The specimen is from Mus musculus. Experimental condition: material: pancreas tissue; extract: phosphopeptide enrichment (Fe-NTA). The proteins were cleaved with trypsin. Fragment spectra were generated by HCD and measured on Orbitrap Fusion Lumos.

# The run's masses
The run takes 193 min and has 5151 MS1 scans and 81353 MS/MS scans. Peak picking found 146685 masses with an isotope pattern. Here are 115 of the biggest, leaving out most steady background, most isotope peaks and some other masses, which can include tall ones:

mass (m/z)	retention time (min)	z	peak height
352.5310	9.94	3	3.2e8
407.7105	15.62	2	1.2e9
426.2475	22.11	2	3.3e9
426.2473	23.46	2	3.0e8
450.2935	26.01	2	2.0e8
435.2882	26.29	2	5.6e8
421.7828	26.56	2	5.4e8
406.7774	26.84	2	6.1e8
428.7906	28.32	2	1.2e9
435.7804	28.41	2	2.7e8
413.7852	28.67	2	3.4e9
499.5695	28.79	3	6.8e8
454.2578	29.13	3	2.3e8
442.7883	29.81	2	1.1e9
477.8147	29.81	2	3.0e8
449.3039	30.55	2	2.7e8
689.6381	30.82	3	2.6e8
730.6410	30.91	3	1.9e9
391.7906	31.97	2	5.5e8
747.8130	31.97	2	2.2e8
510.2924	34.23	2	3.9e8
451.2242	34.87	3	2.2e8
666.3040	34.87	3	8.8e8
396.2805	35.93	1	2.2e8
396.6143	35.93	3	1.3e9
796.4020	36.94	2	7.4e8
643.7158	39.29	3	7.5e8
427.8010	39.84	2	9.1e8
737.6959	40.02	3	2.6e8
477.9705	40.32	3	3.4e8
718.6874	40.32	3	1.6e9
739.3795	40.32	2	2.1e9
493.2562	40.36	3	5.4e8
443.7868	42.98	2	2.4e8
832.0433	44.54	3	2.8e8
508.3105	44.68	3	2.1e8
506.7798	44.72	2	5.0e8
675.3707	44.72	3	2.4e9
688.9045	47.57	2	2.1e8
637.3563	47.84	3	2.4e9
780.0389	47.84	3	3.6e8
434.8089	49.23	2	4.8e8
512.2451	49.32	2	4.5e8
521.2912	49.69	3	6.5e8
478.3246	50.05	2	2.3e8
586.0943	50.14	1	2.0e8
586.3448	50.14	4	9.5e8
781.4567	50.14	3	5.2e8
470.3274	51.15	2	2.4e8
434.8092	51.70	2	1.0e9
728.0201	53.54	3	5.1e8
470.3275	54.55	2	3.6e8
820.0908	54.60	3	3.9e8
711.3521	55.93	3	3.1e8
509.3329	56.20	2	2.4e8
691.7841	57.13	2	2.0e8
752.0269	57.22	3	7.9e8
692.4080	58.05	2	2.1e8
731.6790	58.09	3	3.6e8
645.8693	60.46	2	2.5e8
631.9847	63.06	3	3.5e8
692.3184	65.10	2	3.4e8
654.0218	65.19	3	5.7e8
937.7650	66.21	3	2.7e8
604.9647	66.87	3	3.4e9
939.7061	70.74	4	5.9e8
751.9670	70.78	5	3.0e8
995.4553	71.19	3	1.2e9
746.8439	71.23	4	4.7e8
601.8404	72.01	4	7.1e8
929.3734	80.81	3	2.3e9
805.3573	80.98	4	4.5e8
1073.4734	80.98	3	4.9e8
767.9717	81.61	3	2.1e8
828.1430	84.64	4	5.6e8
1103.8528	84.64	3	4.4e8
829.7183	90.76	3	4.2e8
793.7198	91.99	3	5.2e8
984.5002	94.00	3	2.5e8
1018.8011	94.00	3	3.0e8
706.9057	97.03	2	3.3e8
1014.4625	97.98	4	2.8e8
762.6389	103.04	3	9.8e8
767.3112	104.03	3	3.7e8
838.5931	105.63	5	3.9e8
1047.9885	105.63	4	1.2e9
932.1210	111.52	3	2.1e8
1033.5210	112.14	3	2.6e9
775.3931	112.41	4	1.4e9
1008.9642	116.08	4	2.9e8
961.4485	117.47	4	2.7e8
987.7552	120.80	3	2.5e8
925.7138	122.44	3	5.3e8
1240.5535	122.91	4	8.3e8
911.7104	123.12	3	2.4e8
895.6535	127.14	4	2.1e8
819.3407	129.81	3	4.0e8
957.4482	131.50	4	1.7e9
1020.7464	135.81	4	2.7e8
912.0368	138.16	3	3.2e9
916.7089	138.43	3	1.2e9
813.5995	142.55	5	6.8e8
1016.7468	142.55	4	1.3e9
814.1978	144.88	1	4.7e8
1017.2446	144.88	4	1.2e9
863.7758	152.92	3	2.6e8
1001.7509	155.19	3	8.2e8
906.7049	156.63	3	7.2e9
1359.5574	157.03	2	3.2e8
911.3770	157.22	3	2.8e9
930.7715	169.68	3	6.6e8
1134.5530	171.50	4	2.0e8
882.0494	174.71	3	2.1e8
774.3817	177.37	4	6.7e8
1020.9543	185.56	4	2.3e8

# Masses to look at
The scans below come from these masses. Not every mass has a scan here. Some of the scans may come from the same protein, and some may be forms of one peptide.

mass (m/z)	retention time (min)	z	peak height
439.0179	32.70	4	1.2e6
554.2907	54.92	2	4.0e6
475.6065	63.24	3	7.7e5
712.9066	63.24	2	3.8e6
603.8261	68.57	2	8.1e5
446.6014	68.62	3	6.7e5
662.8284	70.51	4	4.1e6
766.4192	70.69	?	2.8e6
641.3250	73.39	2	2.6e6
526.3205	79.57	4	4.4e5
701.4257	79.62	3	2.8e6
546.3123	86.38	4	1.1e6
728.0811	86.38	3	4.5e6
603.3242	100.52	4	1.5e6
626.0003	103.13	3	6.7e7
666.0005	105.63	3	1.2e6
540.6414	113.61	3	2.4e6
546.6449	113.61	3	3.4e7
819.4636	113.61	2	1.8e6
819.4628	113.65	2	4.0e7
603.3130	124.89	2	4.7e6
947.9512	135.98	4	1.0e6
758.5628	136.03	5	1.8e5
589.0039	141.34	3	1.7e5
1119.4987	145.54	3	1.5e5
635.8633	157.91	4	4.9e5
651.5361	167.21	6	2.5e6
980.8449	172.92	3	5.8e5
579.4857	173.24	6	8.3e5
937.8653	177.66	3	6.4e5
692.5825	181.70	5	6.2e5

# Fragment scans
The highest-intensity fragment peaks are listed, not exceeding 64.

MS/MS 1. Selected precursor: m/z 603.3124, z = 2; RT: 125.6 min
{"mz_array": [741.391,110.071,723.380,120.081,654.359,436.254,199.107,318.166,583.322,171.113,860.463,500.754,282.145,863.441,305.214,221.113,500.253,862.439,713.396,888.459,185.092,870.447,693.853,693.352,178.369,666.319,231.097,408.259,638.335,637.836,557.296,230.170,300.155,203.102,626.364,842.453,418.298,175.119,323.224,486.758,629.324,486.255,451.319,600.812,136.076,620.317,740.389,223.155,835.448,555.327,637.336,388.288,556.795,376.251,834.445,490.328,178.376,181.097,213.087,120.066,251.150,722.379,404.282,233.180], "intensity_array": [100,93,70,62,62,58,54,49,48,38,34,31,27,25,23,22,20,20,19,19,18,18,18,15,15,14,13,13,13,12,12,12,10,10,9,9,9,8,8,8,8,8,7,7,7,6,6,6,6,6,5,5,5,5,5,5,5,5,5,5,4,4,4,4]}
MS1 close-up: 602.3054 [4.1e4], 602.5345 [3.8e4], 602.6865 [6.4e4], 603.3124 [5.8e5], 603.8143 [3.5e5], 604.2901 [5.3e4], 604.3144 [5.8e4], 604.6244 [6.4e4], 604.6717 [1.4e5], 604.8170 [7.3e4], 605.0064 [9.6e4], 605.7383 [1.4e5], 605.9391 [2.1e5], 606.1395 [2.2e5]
Candidate peptides:
* (+304.21)-MFASFPTT (confidence 99%)
Peak identities: 120.066 is y1, 120.081 is immonium F, 171.113 is int. PT-CO, 181.097 is int. PT-H2O, 199.107 is int. PT, 203.102 is y2-H2O, 221.113 is y2, 300.155 is y3-H2O, 305.214 is whole tag, 318.166 is y3, 408.259 is a1, 436.254 is b1, 555.327 is a2, 583.322 is b2, 626.364 is a3, 654.359 is b3, 713.396 is a4, 723.380 is b4-H2O, 741.391 is b4, 860.463 is a5, 870.447 is b5-H2O, 888.459 is b5

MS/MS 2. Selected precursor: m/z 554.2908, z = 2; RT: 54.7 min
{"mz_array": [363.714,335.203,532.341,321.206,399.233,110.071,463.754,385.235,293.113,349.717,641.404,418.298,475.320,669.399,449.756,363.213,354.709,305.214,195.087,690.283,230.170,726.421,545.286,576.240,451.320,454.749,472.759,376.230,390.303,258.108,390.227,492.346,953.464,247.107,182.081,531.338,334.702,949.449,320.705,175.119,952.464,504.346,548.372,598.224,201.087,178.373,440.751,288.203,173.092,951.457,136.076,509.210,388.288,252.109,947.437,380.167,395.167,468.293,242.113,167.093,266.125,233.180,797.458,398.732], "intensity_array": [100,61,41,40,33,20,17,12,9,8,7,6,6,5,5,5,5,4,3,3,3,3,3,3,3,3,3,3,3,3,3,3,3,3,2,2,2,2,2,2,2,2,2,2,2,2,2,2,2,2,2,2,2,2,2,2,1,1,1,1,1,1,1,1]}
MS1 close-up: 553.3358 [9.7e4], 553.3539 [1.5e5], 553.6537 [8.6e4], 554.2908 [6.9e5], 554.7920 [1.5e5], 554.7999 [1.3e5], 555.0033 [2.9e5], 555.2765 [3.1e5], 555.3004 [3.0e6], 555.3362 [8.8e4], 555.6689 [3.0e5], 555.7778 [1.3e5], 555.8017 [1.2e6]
Candidate peptides:
* (+304.21)-IGGHGAEY (confidence 98%)
Peak identities: 110.071 is immonium H, 136.076 is immonium Y, 167.093 is int. GH-CO, 173.092 is int. AE-CO, 182.081 is y1, 195.087 is int. GH, 201.087 is int. AE, 252.109 is int. GGH, 258.108 is int. GAE, 266.125 is int. HGA, 293.113 is y2-H2O, 305.214 is whole tag, 335.203 is b4^2, 354.709 is b5-H2O^2, 363.714 is b5^2, 390.227 is b6-H2O^2, 390.303 is a1, 395.167 is int. HGAE, 399.233 is b6^2, 418.298 is b1, 454.749 is b7-H2O^2, 463.754 is b7^2, 475.320 is b2, 504.346 is a3, 532.341 is b3, 545.286 is parent-H2O^2, 576.240 is y5, 641.404 is a4, 669.399 is b4, 690.283 is y7, 726.421 is b5, 797.458 is b6

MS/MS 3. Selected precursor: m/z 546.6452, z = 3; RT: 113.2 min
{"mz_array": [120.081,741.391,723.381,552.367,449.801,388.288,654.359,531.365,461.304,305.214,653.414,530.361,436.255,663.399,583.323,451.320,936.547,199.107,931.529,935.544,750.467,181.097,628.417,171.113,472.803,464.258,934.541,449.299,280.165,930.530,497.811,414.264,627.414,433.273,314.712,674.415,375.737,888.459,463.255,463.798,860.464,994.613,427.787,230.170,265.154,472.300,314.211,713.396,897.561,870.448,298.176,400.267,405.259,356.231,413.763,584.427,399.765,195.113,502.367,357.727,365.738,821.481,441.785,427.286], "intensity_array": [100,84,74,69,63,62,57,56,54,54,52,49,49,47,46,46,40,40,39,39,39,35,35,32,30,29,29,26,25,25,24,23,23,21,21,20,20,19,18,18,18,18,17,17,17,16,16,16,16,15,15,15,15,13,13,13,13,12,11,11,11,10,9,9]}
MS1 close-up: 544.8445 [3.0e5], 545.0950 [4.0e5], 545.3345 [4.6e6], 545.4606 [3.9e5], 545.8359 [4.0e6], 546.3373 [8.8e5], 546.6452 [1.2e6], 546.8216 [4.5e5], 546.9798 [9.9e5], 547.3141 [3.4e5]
Compared with scan 1, the neutral mass is about 432.30 Da heavier. The peaks in common include scan 1's b1, b2, b3, b4 and b5. Shifted by that mass: scan 1's y1 to 552.367 (y2 here), y2 to 653.414 (y3 here), y3 to 750.467 (y4 here).
Candidate peptides:
* (+304.21)-MFASFPTTK(+304.21) (confidence 99%)
Peak identities: 120.081 is immonium F, 305.214 is whole tag, 375.737 is y4^2, 436.255 is b1, 451.320 is y1, 552.367 is y2, 583.323 is b2, 653.414 is y3, 654.359 is b3, 713.396 is a4, 723.381 is b4-H2O, 741.391 is b4, 750.467 is y4, 860.464 is a5, 870.448 is b5-H2O, 888.459 is b5

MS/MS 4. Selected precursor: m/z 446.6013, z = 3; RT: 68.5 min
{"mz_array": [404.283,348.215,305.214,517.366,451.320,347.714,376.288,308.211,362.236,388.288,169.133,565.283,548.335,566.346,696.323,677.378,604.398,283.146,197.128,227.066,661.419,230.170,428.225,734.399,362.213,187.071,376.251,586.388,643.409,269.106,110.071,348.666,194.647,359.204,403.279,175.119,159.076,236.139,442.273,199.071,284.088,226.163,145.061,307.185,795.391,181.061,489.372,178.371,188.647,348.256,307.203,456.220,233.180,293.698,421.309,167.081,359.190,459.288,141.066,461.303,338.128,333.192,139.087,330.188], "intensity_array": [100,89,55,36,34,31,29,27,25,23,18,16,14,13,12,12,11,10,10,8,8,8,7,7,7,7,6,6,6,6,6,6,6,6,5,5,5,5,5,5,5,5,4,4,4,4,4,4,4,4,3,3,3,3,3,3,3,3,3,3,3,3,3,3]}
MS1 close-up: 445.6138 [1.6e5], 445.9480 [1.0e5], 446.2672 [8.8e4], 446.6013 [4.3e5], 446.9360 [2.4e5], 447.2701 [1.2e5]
Candidate peptides:
* (+304.21)-VLSGE(-18.01)DK(+304.21) (confidence 70%)
* (+304.21)-VLSGED(-18.01)K(+304.21) (confidence 15%)
* another sequence or form (confidence 15%)
Peak identities, assuming the first: 226.163 is y1^2, 284.088 is int. GE(-18.01)D, 305.214 is whole tag, 330.188 is y3-H2O^2, 359.190 is y4-NH3^2, 376.288 is a1, 404.283 is b1, 451.320 is y1, 489.372 is a2, 517.366 is b2, 548.335 is y2-H2O, 566.346 is y2, 586.388 is b3-H2O, 604.398 is b3, 643.409 is b4-H2O, 661.419 is b4, 677.378 is y3, 734.399 is y4

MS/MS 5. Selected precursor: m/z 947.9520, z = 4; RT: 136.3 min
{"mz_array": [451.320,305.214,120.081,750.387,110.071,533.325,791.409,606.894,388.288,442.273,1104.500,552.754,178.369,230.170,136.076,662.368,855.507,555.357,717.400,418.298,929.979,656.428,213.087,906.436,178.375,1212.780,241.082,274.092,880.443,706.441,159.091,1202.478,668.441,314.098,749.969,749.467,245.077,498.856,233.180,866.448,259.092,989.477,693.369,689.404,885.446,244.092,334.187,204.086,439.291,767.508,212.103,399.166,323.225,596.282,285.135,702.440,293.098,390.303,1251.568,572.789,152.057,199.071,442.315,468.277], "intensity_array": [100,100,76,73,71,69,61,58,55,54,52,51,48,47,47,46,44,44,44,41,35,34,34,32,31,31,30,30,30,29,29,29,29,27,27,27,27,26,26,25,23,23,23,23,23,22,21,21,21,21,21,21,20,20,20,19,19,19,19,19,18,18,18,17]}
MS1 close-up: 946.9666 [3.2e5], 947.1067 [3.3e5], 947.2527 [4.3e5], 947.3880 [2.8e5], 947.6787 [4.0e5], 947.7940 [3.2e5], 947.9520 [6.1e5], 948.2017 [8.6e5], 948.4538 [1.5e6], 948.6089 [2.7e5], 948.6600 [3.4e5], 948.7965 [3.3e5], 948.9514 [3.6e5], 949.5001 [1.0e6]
Candidate peptides:
* (+304.21)-LDEEDT(+79.97)DFEEDNENPDWVSELK(+304.21)K(+304.21) (confidence 99%)
Peak identities: 120.081 is immonium F, 159.091 is immonium W, 305.214 is whole tag, 390.303 is a1, 399.166 is int. PDW, 418.298 is b1, 442.315 is y2^2, 451.320 is y1, 498.856 is y3^2, 533.325 is b2, 606.894 is y5^2, 656.428 is y6^2, 662.368 is b3, 749.467 is y7^2, 749.969 is y7^2 13C, 791.409 is b4, 855.507 is y9^2, 906.436 is b5, 989.477 is b6-H3PO4, 1104.500 is b7-H3PO4, 1202.478 is b7, 1212.780 is y5, 1251.568 is b8-H3PO4

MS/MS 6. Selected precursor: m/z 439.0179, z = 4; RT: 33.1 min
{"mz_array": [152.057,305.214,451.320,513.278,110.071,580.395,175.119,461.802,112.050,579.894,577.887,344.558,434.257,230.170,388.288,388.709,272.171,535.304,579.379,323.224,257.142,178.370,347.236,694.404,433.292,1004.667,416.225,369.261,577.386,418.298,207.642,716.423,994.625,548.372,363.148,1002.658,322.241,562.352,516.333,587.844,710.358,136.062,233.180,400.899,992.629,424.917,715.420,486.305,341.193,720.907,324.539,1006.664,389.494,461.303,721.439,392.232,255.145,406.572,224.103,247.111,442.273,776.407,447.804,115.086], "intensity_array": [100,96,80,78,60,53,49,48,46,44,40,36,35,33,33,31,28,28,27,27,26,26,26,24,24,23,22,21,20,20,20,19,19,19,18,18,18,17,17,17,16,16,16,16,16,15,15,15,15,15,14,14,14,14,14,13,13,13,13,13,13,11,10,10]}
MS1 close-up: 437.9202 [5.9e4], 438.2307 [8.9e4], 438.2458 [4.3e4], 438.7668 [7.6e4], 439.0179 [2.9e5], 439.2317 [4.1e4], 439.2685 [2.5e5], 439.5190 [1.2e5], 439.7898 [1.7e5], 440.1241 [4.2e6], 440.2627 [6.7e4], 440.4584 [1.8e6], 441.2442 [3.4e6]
Candidate peptides:
* (+304.21)-K(+304.21)QGHDQK(+304.21) (confidence 99%)
Peak identities: 110.071 is immonium H, 305.214 is whole tag, 369.261 is b1^2, 392.232 is b5^3, 433.292 is b2^2, 451.320 is y1, 461.802 is b3^2, 562.352 is y2-NH3, 579.379 is y2, 587.844 is b5^2, 694.404 is y3

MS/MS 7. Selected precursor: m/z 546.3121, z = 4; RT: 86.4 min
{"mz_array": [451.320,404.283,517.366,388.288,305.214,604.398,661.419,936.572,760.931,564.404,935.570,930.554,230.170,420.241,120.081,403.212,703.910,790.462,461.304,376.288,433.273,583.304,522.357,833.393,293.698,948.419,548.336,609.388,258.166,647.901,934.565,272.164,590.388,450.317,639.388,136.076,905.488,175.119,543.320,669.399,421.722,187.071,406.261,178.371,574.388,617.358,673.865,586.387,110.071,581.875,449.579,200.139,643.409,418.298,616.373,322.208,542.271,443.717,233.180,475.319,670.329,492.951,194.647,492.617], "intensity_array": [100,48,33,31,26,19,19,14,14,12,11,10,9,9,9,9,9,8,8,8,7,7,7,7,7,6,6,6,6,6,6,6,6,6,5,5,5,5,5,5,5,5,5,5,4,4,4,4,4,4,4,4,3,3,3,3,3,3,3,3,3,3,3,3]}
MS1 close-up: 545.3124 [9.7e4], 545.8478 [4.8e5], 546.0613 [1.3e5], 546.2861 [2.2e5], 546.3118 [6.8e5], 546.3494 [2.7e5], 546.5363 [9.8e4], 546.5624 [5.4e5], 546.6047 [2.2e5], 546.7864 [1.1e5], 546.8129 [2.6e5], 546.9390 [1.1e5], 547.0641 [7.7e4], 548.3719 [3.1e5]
Candidate peptides:
* (+304.21)-VLSGEDK(+304.21)S(+79.97)NIK(+304.21) (confidence 99%)
Peak identities: 187.071 is int. GE, 305.214 is whole tag, 376.288 is a1, 404.283 is b1, 451.320 is y1, 517.366 is b2, 548.336 is int. DK(+304.21), 564.404 is y2, 586.387 is b3-H2O, 590.388 is y5-H3PO4^2, 604.398 is b3, 643.409 is b4-H2O, 647.901 is y6-H3PO4^2, 661.419 is b4, 669.399 is b7^2, 703.910 is b8-H3PO4^2, 760.931 is b9-H3PO4^2, 790.462 is b5, 905.488 is b6

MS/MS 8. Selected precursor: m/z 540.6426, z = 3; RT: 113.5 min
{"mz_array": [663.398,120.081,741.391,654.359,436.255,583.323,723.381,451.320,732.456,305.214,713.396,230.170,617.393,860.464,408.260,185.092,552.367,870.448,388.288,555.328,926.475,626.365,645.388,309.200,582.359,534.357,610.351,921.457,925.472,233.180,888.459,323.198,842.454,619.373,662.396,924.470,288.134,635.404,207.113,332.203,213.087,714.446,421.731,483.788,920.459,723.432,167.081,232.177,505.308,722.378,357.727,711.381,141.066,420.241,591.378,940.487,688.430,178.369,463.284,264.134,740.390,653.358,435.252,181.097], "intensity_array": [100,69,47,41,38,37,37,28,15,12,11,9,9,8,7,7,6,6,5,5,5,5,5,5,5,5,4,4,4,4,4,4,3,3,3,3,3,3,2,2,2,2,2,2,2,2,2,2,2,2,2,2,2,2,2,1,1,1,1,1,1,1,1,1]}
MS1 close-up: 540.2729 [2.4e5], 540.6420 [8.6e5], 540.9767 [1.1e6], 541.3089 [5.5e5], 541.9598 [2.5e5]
Relative to scan 3, the neutral mass is about 18.01 Da lighter. The peaks in common include scan 3's b1, b2, b3, b4, b5, y1 and y2. Shifted by that mass: that scan's y3 to 635.404, y4 to 732.456.
Candidate peptides:
* (+304.21)-MFASFPT(-18.01)TK(+304.21) (confidence 80%)
* (+304.21)-MFASFPTT(-18.01)K(+304.21) (confidence 10%)
Peak identities, assuming the first: 120.081 is immonium F, 167.081 is int. T(-18.01)T-H2O, 181.097 is int. PT(-18.01), 185.092 is int. T(-18.01)T, 305.214 is whole tag, 309.200 is y3-H2O^2, 357.727 is y4-H2O^2, 408.260 is a1, 436.255 is b1, 451.320 is y1, 534.357 is y2-H2O, 552.367 is y2, 555.328 is a2, 583.323 is b2, 617.393 is y3-H2O, 626.365 is a3, 635.404 is y3, 654.359 is b3, 713.396 is a4, 714.446 is y4-H2O, 723.381 is b4-H2O, 732.456 is y4, 741.391 is b4, 860.464 is a5, 870.448 is b5-H2O, 888.459 is b5

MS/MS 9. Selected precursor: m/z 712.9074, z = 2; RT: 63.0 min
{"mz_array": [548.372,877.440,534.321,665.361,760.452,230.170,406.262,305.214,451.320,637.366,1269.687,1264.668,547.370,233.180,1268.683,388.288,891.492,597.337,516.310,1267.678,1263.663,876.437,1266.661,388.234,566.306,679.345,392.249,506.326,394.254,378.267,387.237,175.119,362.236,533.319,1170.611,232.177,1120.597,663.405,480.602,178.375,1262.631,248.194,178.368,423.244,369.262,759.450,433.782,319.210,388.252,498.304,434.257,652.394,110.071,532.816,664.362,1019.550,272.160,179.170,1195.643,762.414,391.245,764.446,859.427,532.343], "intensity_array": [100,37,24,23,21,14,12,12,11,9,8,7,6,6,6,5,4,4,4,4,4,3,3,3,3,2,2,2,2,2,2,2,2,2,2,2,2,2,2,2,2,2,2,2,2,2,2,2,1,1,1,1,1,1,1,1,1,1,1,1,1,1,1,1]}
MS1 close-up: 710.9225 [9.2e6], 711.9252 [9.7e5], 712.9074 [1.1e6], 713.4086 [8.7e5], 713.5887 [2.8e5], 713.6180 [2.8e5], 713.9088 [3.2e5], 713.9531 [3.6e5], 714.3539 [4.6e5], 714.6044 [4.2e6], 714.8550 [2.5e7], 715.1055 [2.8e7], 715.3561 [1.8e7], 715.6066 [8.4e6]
Candidate peptides:
* (+304.21)-TQMPDPK(+304.21) (confidence 99%)
Peak identities: 305.214 is whole tag, 378.267 is a1, 406.262 is b1, 451.320 is y1, 506.326 is a2, 516.310 is b2-H2O, 534.321 is b2, 548.372 is y2, 637.366 is a3, 663.405 is y3, 665.361 is b3, 760.452 is y4, 762.414 is b4, 859.427 is b5-H2O, 877.440 is b5, 891.492 is y5, 1019.550 is y6

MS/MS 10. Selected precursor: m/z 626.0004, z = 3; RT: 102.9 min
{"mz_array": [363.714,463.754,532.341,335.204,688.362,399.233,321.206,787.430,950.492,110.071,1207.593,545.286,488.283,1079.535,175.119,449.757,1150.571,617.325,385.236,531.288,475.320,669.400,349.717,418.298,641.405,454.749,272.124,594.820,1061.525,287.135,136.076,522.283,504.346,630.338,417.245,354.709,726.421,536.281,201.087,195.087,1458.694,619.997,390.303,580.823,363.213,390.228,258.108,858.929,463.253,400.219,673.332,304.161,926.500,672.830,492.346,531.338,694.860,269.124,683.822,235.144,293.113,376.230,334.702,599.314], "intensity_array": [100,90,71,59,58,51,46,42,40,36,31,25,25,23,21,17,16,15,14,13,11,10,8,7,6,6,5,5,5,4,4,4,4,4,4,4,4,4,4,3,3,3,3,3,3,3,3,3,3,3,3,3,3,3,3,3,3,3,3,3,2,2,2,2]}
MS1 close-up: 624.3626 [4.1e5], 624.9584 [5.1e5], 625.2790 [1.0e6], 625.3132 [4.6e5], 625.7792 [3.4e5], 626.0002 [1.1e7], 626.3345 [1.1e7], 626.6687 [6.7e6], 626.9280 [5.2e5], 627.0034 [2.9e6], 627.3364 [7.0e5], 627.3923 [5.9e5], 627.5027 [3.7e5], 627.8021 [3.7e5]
Relative to scan 2, the neutral mass is about 768.41 Da heavier. The peaks in common include that scan's b2, b3, b4, b4^2, b5, b5^2, b6^2 and b7^2. Shifted by that mass: scan 2's y1 to 950.492 (y8 here), y7 to 1458.694 (y14 here).
Candidate peptides:
* (+304.21)-IGGHGAEYVAEALER (confidence 99%)
Peak identities: 110.071 is immonium H, 136.076 is immonium Y, 175.119 is y1, 195.087 is int. GH, 201.087 is int. AE, 258.108 is int. GAE, 272.124 is int. AEA, 287.135 is y2-NH3, 293.113 is int. EY, 304.161 is y2, 335.204 is b4^2, 354.709 is b5-H2O^2, 363.714 is b5^2, 390.228 is b6-H2O^2, 390.303 is a1, 399.233 is b6^2, 400.219 is y3-NH3, 417.245 is y3, 418.298 is b1, 454.749 is b7-H2O^2, 463.754 is b7^2, 475.320 is b2, 488.283 is y4, 504.346 is a3, 532.341 is b3, 536.281 is b8-H2O^2, 545.286 is b8^2, 594.820 is b9^2, 599.314 is y5-H2O, 617.325 is y5, 619.997 is parent-H2O^3, 630.338 is b10^2, 641.405 is a4, 669.400 is b4, 672.830 is y12^2, 673.332 is y12^2 13C, 688.362 is y6, 694.860 is b11^2, 726.421 is b5, 787.430 is y7, 926.500 is b7, 950.492 is y8, 1061.525 is y9-H2O, 1079.535 is y9, 1150.571 is y10, 1207.593 is y11, 1458.694 is y14

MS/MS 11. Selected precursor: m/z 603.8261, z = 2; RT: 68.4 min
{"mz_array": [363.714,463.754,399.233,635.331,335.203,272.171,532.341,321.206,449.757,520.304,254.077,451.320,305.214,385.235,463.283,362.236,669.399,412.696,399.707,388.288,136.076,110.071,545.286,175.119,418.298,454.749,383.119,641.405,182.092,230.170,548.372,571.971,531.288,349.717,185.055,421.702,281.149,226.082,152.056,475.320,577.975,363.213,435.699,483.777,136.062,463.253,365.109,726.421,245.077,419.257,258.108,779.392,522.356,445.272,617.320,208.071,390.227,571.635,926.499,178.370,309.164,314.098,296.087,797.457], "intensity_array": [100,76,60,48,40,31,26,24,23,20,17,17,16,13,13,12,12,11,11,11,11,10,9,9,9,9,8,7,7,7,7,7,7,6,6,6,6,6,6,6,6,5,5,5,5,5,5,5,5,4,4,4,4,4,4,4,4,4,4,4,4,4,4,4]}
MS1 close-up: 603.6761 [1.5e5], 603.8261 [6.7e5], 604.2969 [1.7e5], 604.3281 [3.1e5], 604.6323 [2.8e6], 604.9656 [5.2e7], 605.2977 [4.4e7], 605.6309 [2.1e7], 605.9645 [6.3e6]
Against scan 2, the neutral mass is about 99.07 Da heavier. The peaks in common include scan 2's b3, b4, b4^2, b5, b5^2, b6, b6^2 and b7^2. Moved by the same mass: scan 2's y1 to 281.149 (y2 here).
Candidate peptides:
* (+304.21)-IGGHGAEYV (confidence 99%)
Peak identities: 110.071 is immonium H, 136.076 is immonium Y, 258.108 is int. GAE, 281.149 is y2, 305.214 is whole tag, 335.203 is b4^2, 363.714 is b5^2, 390.227 is b6-H2O^2, 399.233 is b6^2, 418.298 is b1, 454.749 is b7-H2O^2, 463.754 is b7^2, 475.320 is b2, 532.341 is b3, 545.286 is b8^2, 641.405 is a4, 669.399 is b4, 726.421 is b5, 797.457 is b6, 926.499 is b7

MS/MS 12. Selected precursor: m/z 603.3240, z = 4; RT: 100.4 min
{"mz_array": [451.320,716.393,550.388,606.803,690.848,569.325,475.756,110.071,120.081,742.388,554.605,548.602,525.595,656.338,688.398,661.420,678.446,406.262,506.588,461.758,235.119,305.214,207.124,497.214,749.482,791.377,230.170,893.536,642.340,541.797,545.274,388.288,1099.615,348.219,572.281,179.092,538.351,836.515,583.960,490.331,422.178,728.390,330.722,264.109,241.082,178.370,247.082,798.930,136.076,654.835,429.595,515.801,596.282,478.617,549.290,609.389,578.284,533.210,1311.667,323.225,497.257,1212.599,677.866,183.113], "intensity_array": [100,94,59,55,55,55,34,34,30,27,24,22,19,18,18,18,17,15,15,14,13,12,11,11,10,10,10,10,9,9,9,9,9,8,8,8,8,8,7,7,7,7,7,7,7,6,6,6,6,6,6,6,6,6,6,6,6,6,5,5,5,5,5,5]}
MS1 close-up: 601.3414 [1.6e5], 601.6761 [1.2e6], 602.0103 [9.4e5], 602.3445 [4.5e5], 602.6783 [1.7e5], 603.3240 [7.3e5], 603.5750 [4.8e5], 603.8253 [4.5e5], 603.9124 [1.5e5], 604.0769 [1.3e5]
Candidate peptides:
* (+304.21)-TYFPHFDVS(-18.01)HGSAQVK(+304.21) (confidence 90%)
Peak identities: 110.071 is immonium H, 120.081 is immonium F, 136.076 is immonium Y, 207.124 is int. PH-CO, 235.119 is int. PH, 264.109 is int. S(-18.01)HG, 305.214 is whole tag, 406.262 is b1, 451.320 is y1, 475.756 is b5^2, 497.214 is int. PHFD, 506.588 is b10^3, 515.801 is y7^2, 525.595 is b11^3, 541.797 is y8-NH3^2, 549.290 is b6^2, 550.388 is y2, 554.605 is b12^3, 569.325 is b2, 578.284 is b13^3, 596.282 is int. PHFDV, 606.803 is b7^2, 656.338 is b8^2, 661.420 is y3-NH3, 678.446 is y3, 688.398 is a3, 690.848 is b9^2, 716.393 is b3, 749.482 is y4, 836.515 is y5, 893.536 is y6, 1099.615 is y8, 1212.599 is b7, 1311.667 is b8

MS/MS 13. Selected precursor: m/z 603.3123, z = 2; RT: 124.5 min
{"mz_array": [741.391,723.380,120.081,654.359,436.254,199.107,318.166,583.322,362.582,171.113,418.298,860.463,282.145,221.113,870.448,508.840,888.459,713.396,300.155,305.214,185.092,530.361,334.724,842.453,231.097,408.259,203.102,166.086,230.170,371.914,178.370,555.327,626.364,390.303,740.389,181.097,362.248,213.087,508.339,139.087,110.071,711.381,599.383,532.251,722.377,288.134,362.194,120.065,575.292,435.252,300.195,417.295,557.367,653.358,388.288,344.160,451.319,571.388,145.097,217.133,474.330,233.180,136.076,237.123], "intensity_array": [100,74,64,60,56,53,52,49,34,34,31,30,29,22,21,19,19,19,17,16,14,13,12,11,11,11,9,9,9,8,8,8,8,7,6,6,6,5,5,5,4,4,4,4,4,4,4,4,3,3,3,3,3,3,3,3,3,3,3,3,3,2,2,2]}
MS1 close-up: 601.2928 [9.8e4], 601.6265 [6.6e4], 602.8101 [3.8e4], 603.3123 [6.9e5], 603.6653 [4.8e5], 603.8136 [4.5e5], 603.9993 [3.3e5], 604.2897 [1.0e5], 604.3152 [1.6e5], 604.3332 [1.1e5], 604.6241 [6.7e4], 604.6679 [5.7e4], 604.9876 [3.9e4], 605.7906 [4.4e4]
The same precursor as scan 1. The peaks in common include scan 1's b1, b2, b3, b4, b5, y1, y2 and y3.
Candidate peptides:
* (+304.21)-MFASFPTT (confidence 99%)
Peak identities: 120.065 is y1, 120.081 is immonium F, 171.113 is int. PT-CO, 181.097 is int. PT-H2O, 199.107 is int. PT, 203.102 is y2-H2O, 221.113 is y2, 300.155 is y3-H2O, 305.214 is whole tag, 318.166 is y3, 408.259 is a1, 436.254 is b1, 555.327 is a2, 583.322 is b2, 626.364 is a3, 654.359 is b3, 713.396 is a4, 723.380 is b4-H2O, 741.391 is b4, 860.463 is a5, 870.448 is b5-H2O, 888.459 is b5

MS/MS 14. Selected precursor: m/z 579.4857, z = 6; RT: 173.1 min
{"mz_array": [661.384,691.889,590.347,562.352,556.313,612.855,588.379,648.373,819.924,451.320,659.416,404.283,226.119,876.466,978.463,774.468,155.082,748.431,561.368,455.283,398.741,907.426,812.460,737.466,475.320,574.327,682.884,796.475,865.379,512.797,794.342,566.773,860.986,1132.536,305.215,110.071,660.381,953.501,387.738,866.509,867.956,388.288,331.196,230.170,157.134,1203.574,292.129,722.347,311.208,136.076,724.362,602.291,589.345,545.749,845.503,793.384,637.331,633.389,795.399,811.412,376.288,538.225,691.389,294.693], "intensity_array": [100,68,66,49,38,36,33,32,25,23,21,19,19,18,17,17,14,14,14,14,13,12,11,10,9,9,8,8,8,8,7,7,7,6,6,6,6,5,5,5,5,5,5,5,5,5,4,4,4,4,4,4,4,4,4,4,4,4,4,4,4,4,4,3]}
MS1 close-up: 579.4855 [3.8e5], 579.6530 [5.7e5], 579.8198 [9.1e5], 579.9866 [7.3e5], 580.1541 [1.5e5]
Candidate peptides:
* (+304.21)-VADALANAAGHLDDLPGALSALSDLHAHK(+304.21) (confidence 99%)
Peak identities: 110.071 is immonium H, 155.082 is int. PG, 226.119 is int. PGA, 294.693 is y2^2, 305.215 is whole tag, 376.288 is a1, 398.741 is y4^2, 404.283 is b1, 451.320 is y1, 455.283 is y5^2, 475.320 is b2, 512.797 is y6^2, 556.313 is y7^2, 562.352 is a3, 574.327 is y14^3, 588.379 is y2, 590.347 is b3, 612.855 is y8^2, 633.389 is a4, 648.373 is y9^2, 659.416 is y3, 661.384 is b4, 682.884 is y10-H2O^2, 691.889 is y10^2, 748.431 is y11^2, 774.468 is b5, 796.475 is y4, 811.412 is b14-NH3^2, 812.460 is y13^2, 819.924 is b14^2, 845.503 is b6, 860.986 is y14^2, 867.956 is b15-NH3^2, 876.466 is b15^2, 953.501 is b17^2

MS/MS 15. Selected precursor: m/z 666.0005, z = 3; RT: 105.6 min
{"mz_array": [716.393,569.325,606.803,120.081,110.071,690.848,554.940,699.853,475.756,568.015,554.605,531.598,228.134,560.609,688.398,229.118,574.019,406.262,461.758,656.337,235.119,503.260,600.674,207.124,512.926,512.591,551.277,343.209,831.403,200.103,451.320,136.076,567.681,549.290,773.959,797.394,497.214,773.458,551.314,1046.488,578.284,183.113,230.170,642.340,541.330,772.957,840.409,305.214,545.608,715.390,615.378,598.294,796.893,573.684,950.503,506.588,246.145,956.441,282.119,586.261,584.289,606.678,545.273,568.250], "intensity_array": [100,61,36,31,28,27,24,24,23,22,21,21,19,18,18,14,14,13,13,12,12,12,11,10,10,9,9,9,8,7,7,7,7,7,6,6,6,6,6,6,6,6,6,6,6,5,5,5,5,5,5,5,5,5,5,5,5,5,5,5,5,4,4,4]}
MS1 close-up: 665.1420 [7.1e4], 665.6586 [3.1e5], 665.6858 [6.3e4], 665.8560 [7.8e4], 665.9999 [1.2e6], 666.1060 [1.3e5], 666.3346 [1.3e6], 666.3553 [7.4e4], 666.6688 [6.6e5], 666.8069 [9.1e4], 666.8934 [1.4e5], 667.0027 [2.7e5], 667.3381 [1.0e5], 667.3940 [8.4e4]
Against scan 12, this peptide measures about 414.29 Da lighter. Recurring here: scan 12's b1, b2, b3, b5^2, b6^2, b7^2 and b8^2.
Candidate peptides:
* (+304.21)-TYFPHFDVSHGSAQV (confidence 99%)
Peak identities: 110.071 is immonium H, 120.081 is immonium F, 136.076 is immonium Y, 200.103 is int. AQ, 207.124 is int. PH-CO, 228.134 is y2-H2O, 229.118 is y2-NH3, 235.119 is int. PH, 246.145 is y2, 282.119 is int. SHG, 305.214 is whole tag, 406.262 is b1, 475.756 is b5^2, 497.214 is int. PHFD, 541.330 is a2, 549.290 is b6^2, 551.314 is b2-H2O, 569.325 is b2, 598.294 is y6, 606.803 is b7^2, 656.337 is b8^2, 688.398 is a3, 690.848 is b9-H2O^2, 699.853 is b9^2, 716.393 is b3, 796.893 is b11^2, 797.394 is b11^2 13C, 831.403 is b12-H2O^2, 840.409 is b12^2, 950.503 is b5, 1046.488 is y10

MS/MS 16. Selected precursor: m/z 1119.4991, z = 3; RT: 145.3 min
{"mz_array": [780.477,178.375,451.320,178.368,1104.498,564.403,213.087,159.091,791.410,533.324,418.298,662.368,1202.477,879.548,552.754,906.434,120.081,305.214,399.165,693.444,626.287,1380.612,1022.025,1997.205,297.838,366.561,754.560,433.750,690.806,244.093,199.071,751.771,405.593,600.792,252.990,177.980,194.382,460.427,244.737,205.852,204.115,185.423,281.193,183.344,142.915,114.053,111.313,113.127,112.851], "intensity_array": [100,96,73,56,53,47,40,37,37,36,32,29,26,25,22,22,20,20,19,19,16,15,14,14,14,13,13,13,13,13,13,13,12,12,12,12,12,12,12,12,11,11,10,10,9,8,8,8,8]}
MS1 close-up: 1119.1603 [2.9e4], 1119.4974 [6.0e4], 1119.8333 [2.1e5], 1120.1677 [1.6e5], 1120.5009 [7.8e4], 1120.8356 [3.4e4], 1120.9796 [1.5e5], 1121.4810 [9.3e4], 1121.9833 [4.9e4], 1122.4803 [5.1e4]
Compared with scan 5, this peptide measures about 432.30 Da lighter. Recurring here: scan 5's b1, b2, b3, b4, b5, b7 and y1. Moved by the same mass: that scan's y5 to 780.477 (y4 here).
Candidate peptides:
* (+304.21)-LDEEDT(+79.97)DFEEDNENPDWVSELK(+304.21) (confidence 99%)
Peak identities: 120.081 is immonium F, 159.091 is immonium W, 213.087 is int. PD, 244.093 is int. NE, 305.214 is whole tag, 399.165 is int. PDW, 418.298 is b1, 451.320 is y1, 533.324 is b2, 564.403 is y2, 662.368 is b3, 693.444 is y3, 780.477 is y4, 791.410 is b4, 879.548 is y5, 906.434 is b5, 1104.498 is b7-H3PO4, 1202.477 is b7, 1380.612 is b9-H3PO4

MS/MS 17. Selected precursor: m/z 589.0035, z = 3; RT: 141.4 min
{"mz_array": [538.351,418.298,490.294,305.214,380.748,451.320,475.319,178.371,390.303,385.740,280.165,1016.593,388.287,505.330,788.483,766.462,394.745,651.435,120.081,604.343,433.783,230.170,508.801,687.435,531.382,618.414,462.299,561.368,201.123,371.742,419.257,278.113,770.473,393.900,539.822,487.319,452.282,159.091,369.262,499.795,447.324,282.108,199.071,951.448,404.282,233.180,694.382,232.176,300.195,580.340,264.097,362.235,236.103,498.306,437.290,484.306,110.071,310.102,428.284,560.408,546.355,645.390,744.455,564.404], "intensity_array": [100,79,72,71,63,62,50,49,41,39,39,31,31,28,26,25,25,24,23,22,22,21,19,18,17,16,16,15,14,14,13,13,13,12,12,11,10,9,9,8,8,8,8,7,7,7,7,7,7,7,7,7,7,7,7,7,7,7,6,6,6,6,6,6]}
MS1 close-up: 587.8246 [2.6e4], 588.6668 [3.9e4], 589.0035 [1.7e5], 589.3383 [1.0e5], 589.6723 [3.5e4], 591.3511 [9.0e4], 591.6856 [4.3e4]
Candidate peptides:
* (+304.21)-ISLS(+79.97)TLDLSK(+304.21) (confidence 85%)
* (+304.21)-ISLST(+79.97)LDLSK(+304.21) (confidence 10%)
Peak identities, assuming the first: 305.214 is whole tag, 390.303 is a1, 418.298 is b1, 451.320 is y1, 487.319 is b2-H2O, 505.330 is b2, 538.351 is y2, 618.414 is b3, 651.435 is y3, 687.435 is b4-H3PO4, 766.462 is y4, 788.483 is b5-H3PO4, 1016.593 is b7-H3PO4

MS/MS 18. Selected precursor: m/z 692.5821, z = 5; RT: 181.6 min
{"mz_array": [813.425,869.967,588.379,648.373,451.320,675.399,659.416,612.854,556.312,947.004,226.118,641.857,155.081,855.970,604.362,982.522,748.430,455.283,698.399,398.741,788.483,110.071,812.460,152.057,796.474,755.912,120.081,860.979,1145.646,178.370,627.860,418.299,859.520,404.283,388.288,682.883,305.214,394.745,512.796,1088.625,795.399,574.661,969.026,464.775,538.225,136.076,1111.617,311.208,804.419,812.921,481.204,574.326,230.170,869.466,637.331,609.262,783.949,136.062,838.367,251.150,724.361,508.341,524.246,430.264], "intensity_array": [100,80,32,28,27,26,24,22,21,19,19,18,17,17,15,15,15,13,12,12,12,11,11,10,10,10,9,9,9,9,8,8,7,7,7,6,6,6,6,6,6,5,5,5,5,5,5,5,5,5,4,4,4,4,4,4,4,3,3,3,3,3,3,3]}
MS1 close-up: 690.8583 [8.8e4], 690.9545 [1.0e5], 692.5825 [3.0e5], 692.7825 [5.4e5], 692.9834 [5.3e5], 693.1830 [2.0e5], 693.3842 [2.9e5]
Candidate peptides:
* (+304.21)-IADALASAAGHLDDLPGALSALSDLHAHK(+304.21) (confidence 99%)
Peak identities: 110.071 is immonium H, 155.081 is int. PG, 226.118 is int. PGA, 251.150 is int. HL, 305.214 is whole tag, 398.741 is y4^2, 418.299 is b1, 451.320 is y1, 455.283 is y5^2, 481.204 is int. HLDD, 512.796 is y6^2, 556.312 is y7^2, 574.326 is y14^3, 574.661 is y14^3 13C, 588.379 is y2, 604.362 is b3, 612.854 is y8^2, 641.857 is b11^2, 648.373 is y9^2, 659.416 is y3, 675.399 is b4, 682.883 is y10-H2O^2, 698.399 is b12^2, 748.430 is y11^2, 755.912 is b13^2, 783.949 is y12^2, 788.483 is b5, 796.474 is y4, 804.419 is b14-H2O^2, 812.460 is y13^2, 813.425 is b14^2, 859.520 is b6, 860.979 is y14^2, 869.967 is b15^2, 947.004 is b17^2, 982.522 is b18^2, 1088.625 is b9, 1111.617 is y7, 1145.646 is b10

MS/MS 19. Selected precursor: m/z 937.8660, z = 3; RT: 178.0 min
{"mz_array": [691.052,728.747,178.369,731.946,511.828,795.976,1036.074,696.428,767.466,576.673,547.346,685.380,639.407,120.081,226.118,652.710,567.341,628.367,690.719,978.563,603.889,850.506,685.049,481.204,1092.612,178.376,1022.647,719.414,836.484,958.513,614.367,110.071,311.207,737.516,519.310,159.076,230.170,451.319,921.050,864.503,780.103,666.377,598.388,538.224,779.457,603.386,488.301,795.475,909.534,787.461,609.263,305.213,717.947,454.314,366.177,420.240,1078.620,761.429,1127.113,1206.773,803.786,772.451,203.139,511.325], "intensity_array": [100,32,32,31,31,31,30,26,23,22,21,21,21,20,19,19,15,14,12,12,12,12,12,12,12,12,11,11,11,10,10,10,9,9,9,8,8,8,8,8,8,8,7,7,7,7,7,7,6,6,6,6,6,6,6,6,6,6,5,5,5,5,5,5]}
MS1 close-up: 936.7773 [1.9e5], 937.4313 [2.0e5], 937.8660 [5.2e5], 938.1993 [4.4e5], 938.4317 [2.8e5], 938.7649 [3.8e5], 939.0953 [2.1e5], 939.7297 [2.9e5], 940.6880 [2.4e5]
Candidate peptides:
* (+304.21)-K(+304.21)VADALANAAGHLDDLPGALSAL (confidence 99%)
Peak identities: 110.071 is immonium H, 203.139 is y2, 226.118 is int. PGA, 305.213 is whole tag, 366.177 is int. HLD, 454.314 is b3^2, 481.204 is int. HLDD, 511.828 is b4^2, 547.346 is b5^2, 603.889 is b6^2, 628.367 is y7, 639.407 is b7^2, 696.428 is b8^2, 731.946 is b9^2, 737.516 is b1, 767.466 is b10^2, 787.461 is b11-NH3^2, 795.976 is b11^2, 864.503 is b12^2, 921.050 is b13^2, 978.563 is b14^2, 1022.647 is b4, 1036.074 is b15^2, 1092.612 is b16^2, 1206.773 is b6

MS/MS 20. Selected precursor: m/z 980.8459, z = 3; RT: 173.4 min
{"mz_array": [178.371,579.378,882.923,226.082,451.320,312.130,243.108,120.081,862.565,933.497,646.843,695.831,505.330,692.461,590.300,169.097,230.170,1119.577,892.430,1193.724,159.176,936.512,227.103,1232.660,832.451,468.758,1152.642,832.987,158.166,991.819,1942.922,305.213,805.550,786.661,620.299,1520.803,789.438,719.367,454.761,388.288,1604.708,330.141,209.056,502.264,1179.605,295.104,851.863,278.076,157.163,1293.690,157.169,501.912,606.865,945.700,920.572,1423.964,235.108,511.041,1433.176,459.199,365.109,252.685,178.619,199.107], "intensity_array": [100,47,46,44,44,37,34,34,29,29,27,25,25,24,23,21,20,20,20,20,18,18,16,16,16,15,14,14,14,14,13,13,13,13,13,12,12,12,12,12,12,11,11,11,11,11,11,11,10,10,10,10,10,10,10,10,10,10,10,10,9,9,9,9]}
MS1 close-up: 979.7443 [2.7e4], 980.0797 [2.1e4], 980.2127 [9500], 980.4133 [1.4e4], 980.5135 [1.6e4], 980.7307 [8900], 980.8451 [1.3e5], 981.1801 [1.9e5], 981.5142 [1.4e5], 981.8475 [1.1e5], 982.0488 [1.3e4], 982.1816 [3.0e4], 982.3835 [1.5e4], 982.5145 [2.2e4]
Candidate peptides:
* (+304.21)-SLSQS(+79.97)FENLLDEPAYGLIQK(+304.21) (confidence 75%)
* (+304.21)-SLS(+79.97)QSFENLLDEPAYGLIQK(+304.21) (confidence 25%)
Peak identities, assuming the first: 120.081 is immonium F, 305.213 is whole tag, 451.320 is y1, 502.264 is int. PAYGL, 505.330 is b2, 579.378 is y2, 692.461 is y3, 789.438 is b5-H3PO4, 805.550 is y4, 862.565 is y5, 936.512 is b6-H3PO4, 1179.605 is b8-H3PO4, 1193.724 is y8

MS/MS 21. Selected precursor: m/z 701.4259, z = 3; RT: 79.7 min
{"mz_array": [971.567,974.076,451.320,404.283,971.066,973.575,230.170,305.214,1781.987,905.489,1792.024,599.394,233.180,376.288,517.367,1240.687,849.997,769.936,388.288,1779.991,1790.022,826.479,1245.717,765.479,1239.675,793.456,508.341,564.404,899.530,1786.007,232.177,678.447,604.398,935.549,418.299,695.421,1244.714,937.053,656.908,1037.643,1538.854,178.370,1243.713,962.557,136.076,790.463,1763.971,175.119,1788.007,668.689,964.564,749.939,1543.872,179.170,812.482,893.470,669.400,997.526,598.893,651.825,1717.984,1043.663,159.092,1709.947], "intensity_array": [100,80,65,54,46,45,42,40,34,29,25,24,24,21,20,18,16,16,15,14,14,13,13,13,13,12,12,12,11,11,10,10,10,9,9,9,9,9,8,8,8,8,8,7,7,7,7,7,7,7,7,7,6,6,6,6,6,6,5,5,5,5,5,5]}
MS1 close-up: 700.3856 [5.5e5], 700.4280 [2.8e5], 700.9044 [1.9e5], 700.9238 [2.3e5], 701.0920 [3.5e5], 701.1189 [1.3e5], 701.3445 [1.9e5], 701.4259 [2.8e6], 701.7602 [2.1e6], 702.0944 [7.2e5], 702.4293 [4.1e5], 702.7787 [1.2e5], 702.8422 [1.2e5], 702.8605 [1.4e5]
Compared with scan 7, this peptide measures about 79.96 Da lighter. Recurring here: that scan's b1, b2, b3, b5, b6, b7^2, y1 and y2.
Candidate peptides:
* (+304.21)-VLSGEDK(+304.21)SNIK(+304.21) (confidence 99%)
Peak identities: 305.214 is whole tag, 376.288 is a1, 404.283 is b1, 451.320 is y1, 517.367 is b2, 564.404 is y2, 599.394 is y5^2, 604.398 is b3, 656.908 is y6^2, 669.400 is b7^2, 678.447 is y3, 695.421 is parent-H2O^3, 749.939 is y8^2, 765.479 is y4, 769.936 is b9^2, 790.463 is b5, 793.456 is y9^2, 826.479 is b10^2, 849.997 is y10^2, 905.489 is b6, 1538.854 is b9

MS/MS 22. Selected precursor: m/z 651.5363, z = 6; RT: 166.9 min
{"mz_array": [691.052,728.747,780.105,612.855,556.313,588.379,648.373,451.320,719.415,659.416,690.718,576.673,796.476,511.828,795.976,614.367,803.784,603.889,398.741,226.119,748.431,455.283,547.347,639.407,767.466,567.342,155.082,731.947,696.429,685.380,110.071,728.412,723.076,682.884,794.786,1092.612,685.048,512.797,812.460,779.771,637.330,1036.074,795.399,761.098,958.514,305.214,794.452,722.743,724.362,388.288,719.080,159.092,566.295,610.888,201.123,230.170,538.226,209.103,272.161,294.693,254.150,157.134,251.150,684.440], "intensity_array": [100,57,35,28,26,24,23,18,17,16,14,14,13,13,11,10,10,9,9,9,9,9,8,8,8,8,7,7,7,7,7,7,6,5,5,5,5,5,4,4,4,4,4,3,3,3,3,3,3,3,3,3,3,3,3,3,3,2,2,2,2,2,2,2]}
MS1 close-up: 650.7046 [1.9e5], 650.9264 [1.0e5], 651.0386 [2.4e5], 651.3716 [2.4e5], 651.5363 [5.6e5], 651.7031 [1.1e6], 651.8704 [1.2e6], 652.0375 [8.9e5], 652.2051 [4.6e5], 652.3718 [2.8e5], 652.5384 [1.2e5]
Compared with scan 14, this peptide measures about 432.30 Da heavier. Recurring here: that scan's y4^2, y5^2, y6^2, y7^2, y8^2, y9^2, y11^2 and y13^2. Shifted by that mass, divided by the ion's charge: that scan's b14^2 to 1036.074 (b15^2 here), b15^2 to 1092.612 (b16^2 here).
Candidate peptides:
* (+304.21)-K(+304.21)VADALANAAGHLDDLPGALSALSDLHAHK(+304.21) (confidence 99%)
Peak identities: 110.071 is immonium H, 155.082 is int. PG, 201.123 is int. LS, 209.103 is int. HA, 226.119 is int. PGA, 251.150 is int. HL, 254.150 is int. ALS-H2O, 272.161 is int. ALS, 294.693 is y2^2, 305.214 is whole tag, 398.741 is y4^2, 451.320 is y1, 455.283 is y5^2, 511.828 is b4^2, 512.797 is y6^2, 547.347 is b5^2, 556.313 is y7^2, 576.673 is b12^3, 588.379 is y2, 603.889 is b6^2, 612.855 is y8^2, 614.367 is b13^3, 639.407 is b7^2, 648.373 is y9^2, 659.416 is y3, 682.884 is y10-H2O^2, 691.052 is b15^3, 696.429 is b8^2, 728.747 is b16^3, 731.947 is b9^2, 748.431 is y11^2, 761.098 is b17^3, 767.466 is b10^2, 780.105 is b18^3, 795.976 is b11^2, 796.476 is y4, 803.784 is b19^3, 812.460 is y13^2, 1036.074 is b15^2, 1092.612 is b16^2

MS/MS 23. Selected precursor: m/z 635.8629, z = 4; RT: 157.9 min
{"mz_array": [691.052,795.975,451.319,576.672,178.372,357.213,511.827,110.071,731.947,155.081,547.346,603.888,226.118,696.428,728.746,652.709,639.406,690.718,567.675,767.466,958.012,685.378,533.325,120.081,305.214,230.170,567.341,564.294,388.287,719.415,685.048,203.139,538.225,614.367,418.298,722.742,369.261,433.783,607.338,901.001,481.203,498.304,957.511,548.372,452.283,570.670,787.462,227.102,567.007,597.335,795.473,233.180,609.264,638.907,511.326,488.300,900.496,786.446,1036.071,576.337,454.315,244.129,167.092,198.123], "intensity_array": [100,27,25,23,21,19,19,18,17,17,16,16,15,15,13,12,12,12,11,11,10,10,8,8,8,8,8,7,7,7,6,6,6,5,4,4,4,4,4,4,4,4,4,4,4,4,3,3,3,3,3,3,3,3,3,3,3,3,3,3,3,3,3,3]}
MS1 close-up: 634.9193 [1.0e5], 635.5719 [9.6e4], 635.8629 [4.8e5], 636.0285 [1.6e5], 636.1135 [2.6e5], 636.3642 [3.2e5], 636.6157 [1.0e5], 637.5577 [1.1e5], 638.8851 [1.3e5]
Against scan 19, this peptide measures about 271.15 Da lighter. Recurring here: that scan's b6^2, b7^2, b8^2, b9^2, b10^2, b11^2, b15^2 and y2. Moved by the same mass: scan 19's y7 to 357.213 (y4 here).
Candidate peptides:
* (+304.21)-K(+304.21)VADALANAAGHLDDLPGAL (confidence 99%)
Peak identities: 110.071 is immonium H, 155.081 is int. PG, 203.139 is y2, 226.118 is int. PGA, 305.214 is whole tag, 357.213 is y4, 369.261 is b1^2, 454.315 is b3^2, 481.203 is int. HLDD, 511.827 is b4^2, 547.346 is b5^2, 576.672 is b12^3, 603.888 is b6^2, 614.367 is b13^3, 639.406 is b7^2, 652.709 is b14^3, 691.052 is b15^3, 696.428 is b8^2, 728.746 is b16^3, 731.947 is b9^2, 767.466 is b10^2, 787.462 is b11-NH3^2, 795.975 is b11^2, 1036.071 is b15^2

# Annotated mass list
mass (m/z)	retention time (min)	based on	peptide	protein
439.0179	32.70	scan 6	(+304.21)-K(+304.21)QGHDQK(+304.21)	Znf706
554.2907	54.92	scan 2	(+304.21)-IGGHGAEY	Hba (or a close relative)
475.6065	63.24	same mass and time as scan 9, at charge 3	(+304.21)-TQMPDPK(+304.21)	Znf706
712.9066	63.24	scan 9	(+304.21)-TQMPDPK(+304.21)	Znf706
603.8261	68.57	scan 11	(+304.21)-IGGHGAEYV	a variant or close relative of Hba
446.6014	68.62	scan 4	(+304.21)-VLSGE(-18.01)DK(+304.21) (site uncertain)	Hba (or a close relative)
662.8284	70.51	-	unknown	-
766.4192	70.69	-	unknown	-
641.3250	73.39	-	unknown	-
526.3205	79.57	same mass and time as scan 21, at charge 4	(+304.21)-VLSGEDK(+304.21)SNIK(+304.21)	Hba (or a close relative)
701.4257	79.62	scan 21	(+304.21)-VLSGEDK(+304.21)SNIK(+304.21)	Hba (or a close relative)
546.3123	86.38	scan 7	(+304.21)-VLSGEDK(+304.21)S(+79.97)NIK(+304.21)	Hba (or a close relative)
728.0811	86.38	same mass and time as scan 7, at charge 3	(+304.21)-VLSGEDK(+304.21)S(+79.97)NIK(+304.21)	Hba (or a close relative)
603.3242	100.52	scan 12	(+304.21)-TYFPHFDVS(-18.01)HGSAQVK(+304.21)	Hba (or a close relative)
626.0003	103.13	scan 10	(+304.21)-IGGHGAEYVAEALER	a variant or close relative of Hba
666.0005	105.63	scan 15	(+304.21)-TYFPHFDVSHGSAQV	Hba (or a close relative)
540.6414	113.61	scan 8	(+304.21)-MFASFPT(-18.01)TK(+304.21) (site uncertain)	Hba (or a close relative)
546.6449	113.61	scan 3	(+304.21)-MFASFPTTK(+304.21)	Hba (or a close relative)
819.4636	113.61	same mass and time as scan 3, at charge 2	(+304.21)-MFASFPTTK(+304.21)	Hba (or a close relative)
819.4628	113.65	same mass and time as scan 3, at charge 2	(+304.21)-MFASFPTTK(+304.21)	Hba (or a close relative)
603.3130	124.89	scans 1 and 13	(+304.21)-MFASFPTT	Hba (or a close relative)
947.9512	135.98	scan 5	(+304.21)-LDEEDT(+79.97)DFEEDNENPDWVSELK(+304.21)K(+304.21)	Nek3
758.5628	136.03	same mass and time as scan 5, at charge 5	(+304.21)-LDEEDT(+79.97)DFEEDNENPDWVSELK(+304.21)K(+304.21)	Nek3
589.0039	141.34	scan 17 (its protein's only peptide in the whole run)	(+304.21)-ISLS(+79.97)TLDLSK(+304.21) (site uncertain)	Coq4 (rests on one peptide)
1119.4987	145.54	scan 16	(+304.21)-LDEEDT(+79.97)DFEEDNENPDWVSELK(+304.21)	Nek3
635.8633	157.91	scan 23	(+304.21)-K(+304.21)VADALANAAGHLDDLPGAL	a variant or close relative of Hba
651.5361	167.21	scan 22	(+304.21)-K(+304.21)VADALANAAGHLDDLPGALSALSDLHAHK(+304.21)	a variant or close relative of Hba
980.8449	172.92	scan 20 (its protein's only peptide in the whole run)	(+304.21)-SLSQS(+79.97)FENLLDEPAYGLIQK(+304.21) (site uncertain)	Tbc1d15 (rests on one peptide)
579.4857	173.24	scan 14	(+304.21)-VADALANAAGHLDDLPGALSALSDLHAHK(+304.21)	a variant or close relative of Hba
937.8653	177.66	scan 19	(+304.21)-K(+304.21)VADALANAAGHLDDLPGALSAL	a variant or close relative of Hba
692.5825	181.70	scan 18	(+304.21)-IADALASAAGHLDDLPGALSALSDLHAHK(+304.21)	a variant or close relative of Hba

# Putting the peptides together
- Scans 1, 2, 3, 4, 7, 8, 10, 11, 12, 13, 14, 15, 18, 19, 21, 22 and 23: 14 peptides of Hemoglobin subunit alpha (Hba, P01942) or of its close relatives.
- Scans 5 and 16: 2 peptides of Serine/threonine-protein kinase Nek3 (Nek3, Q9R0A5). These scans cover residues 472-494 of its 511 residues.
- Scans 6 and 9: 2 peptides of Zinc finger protein 706 (Znf706, Q9D115). These scans cover residues 24-30 and 46-52 of its 76 residues.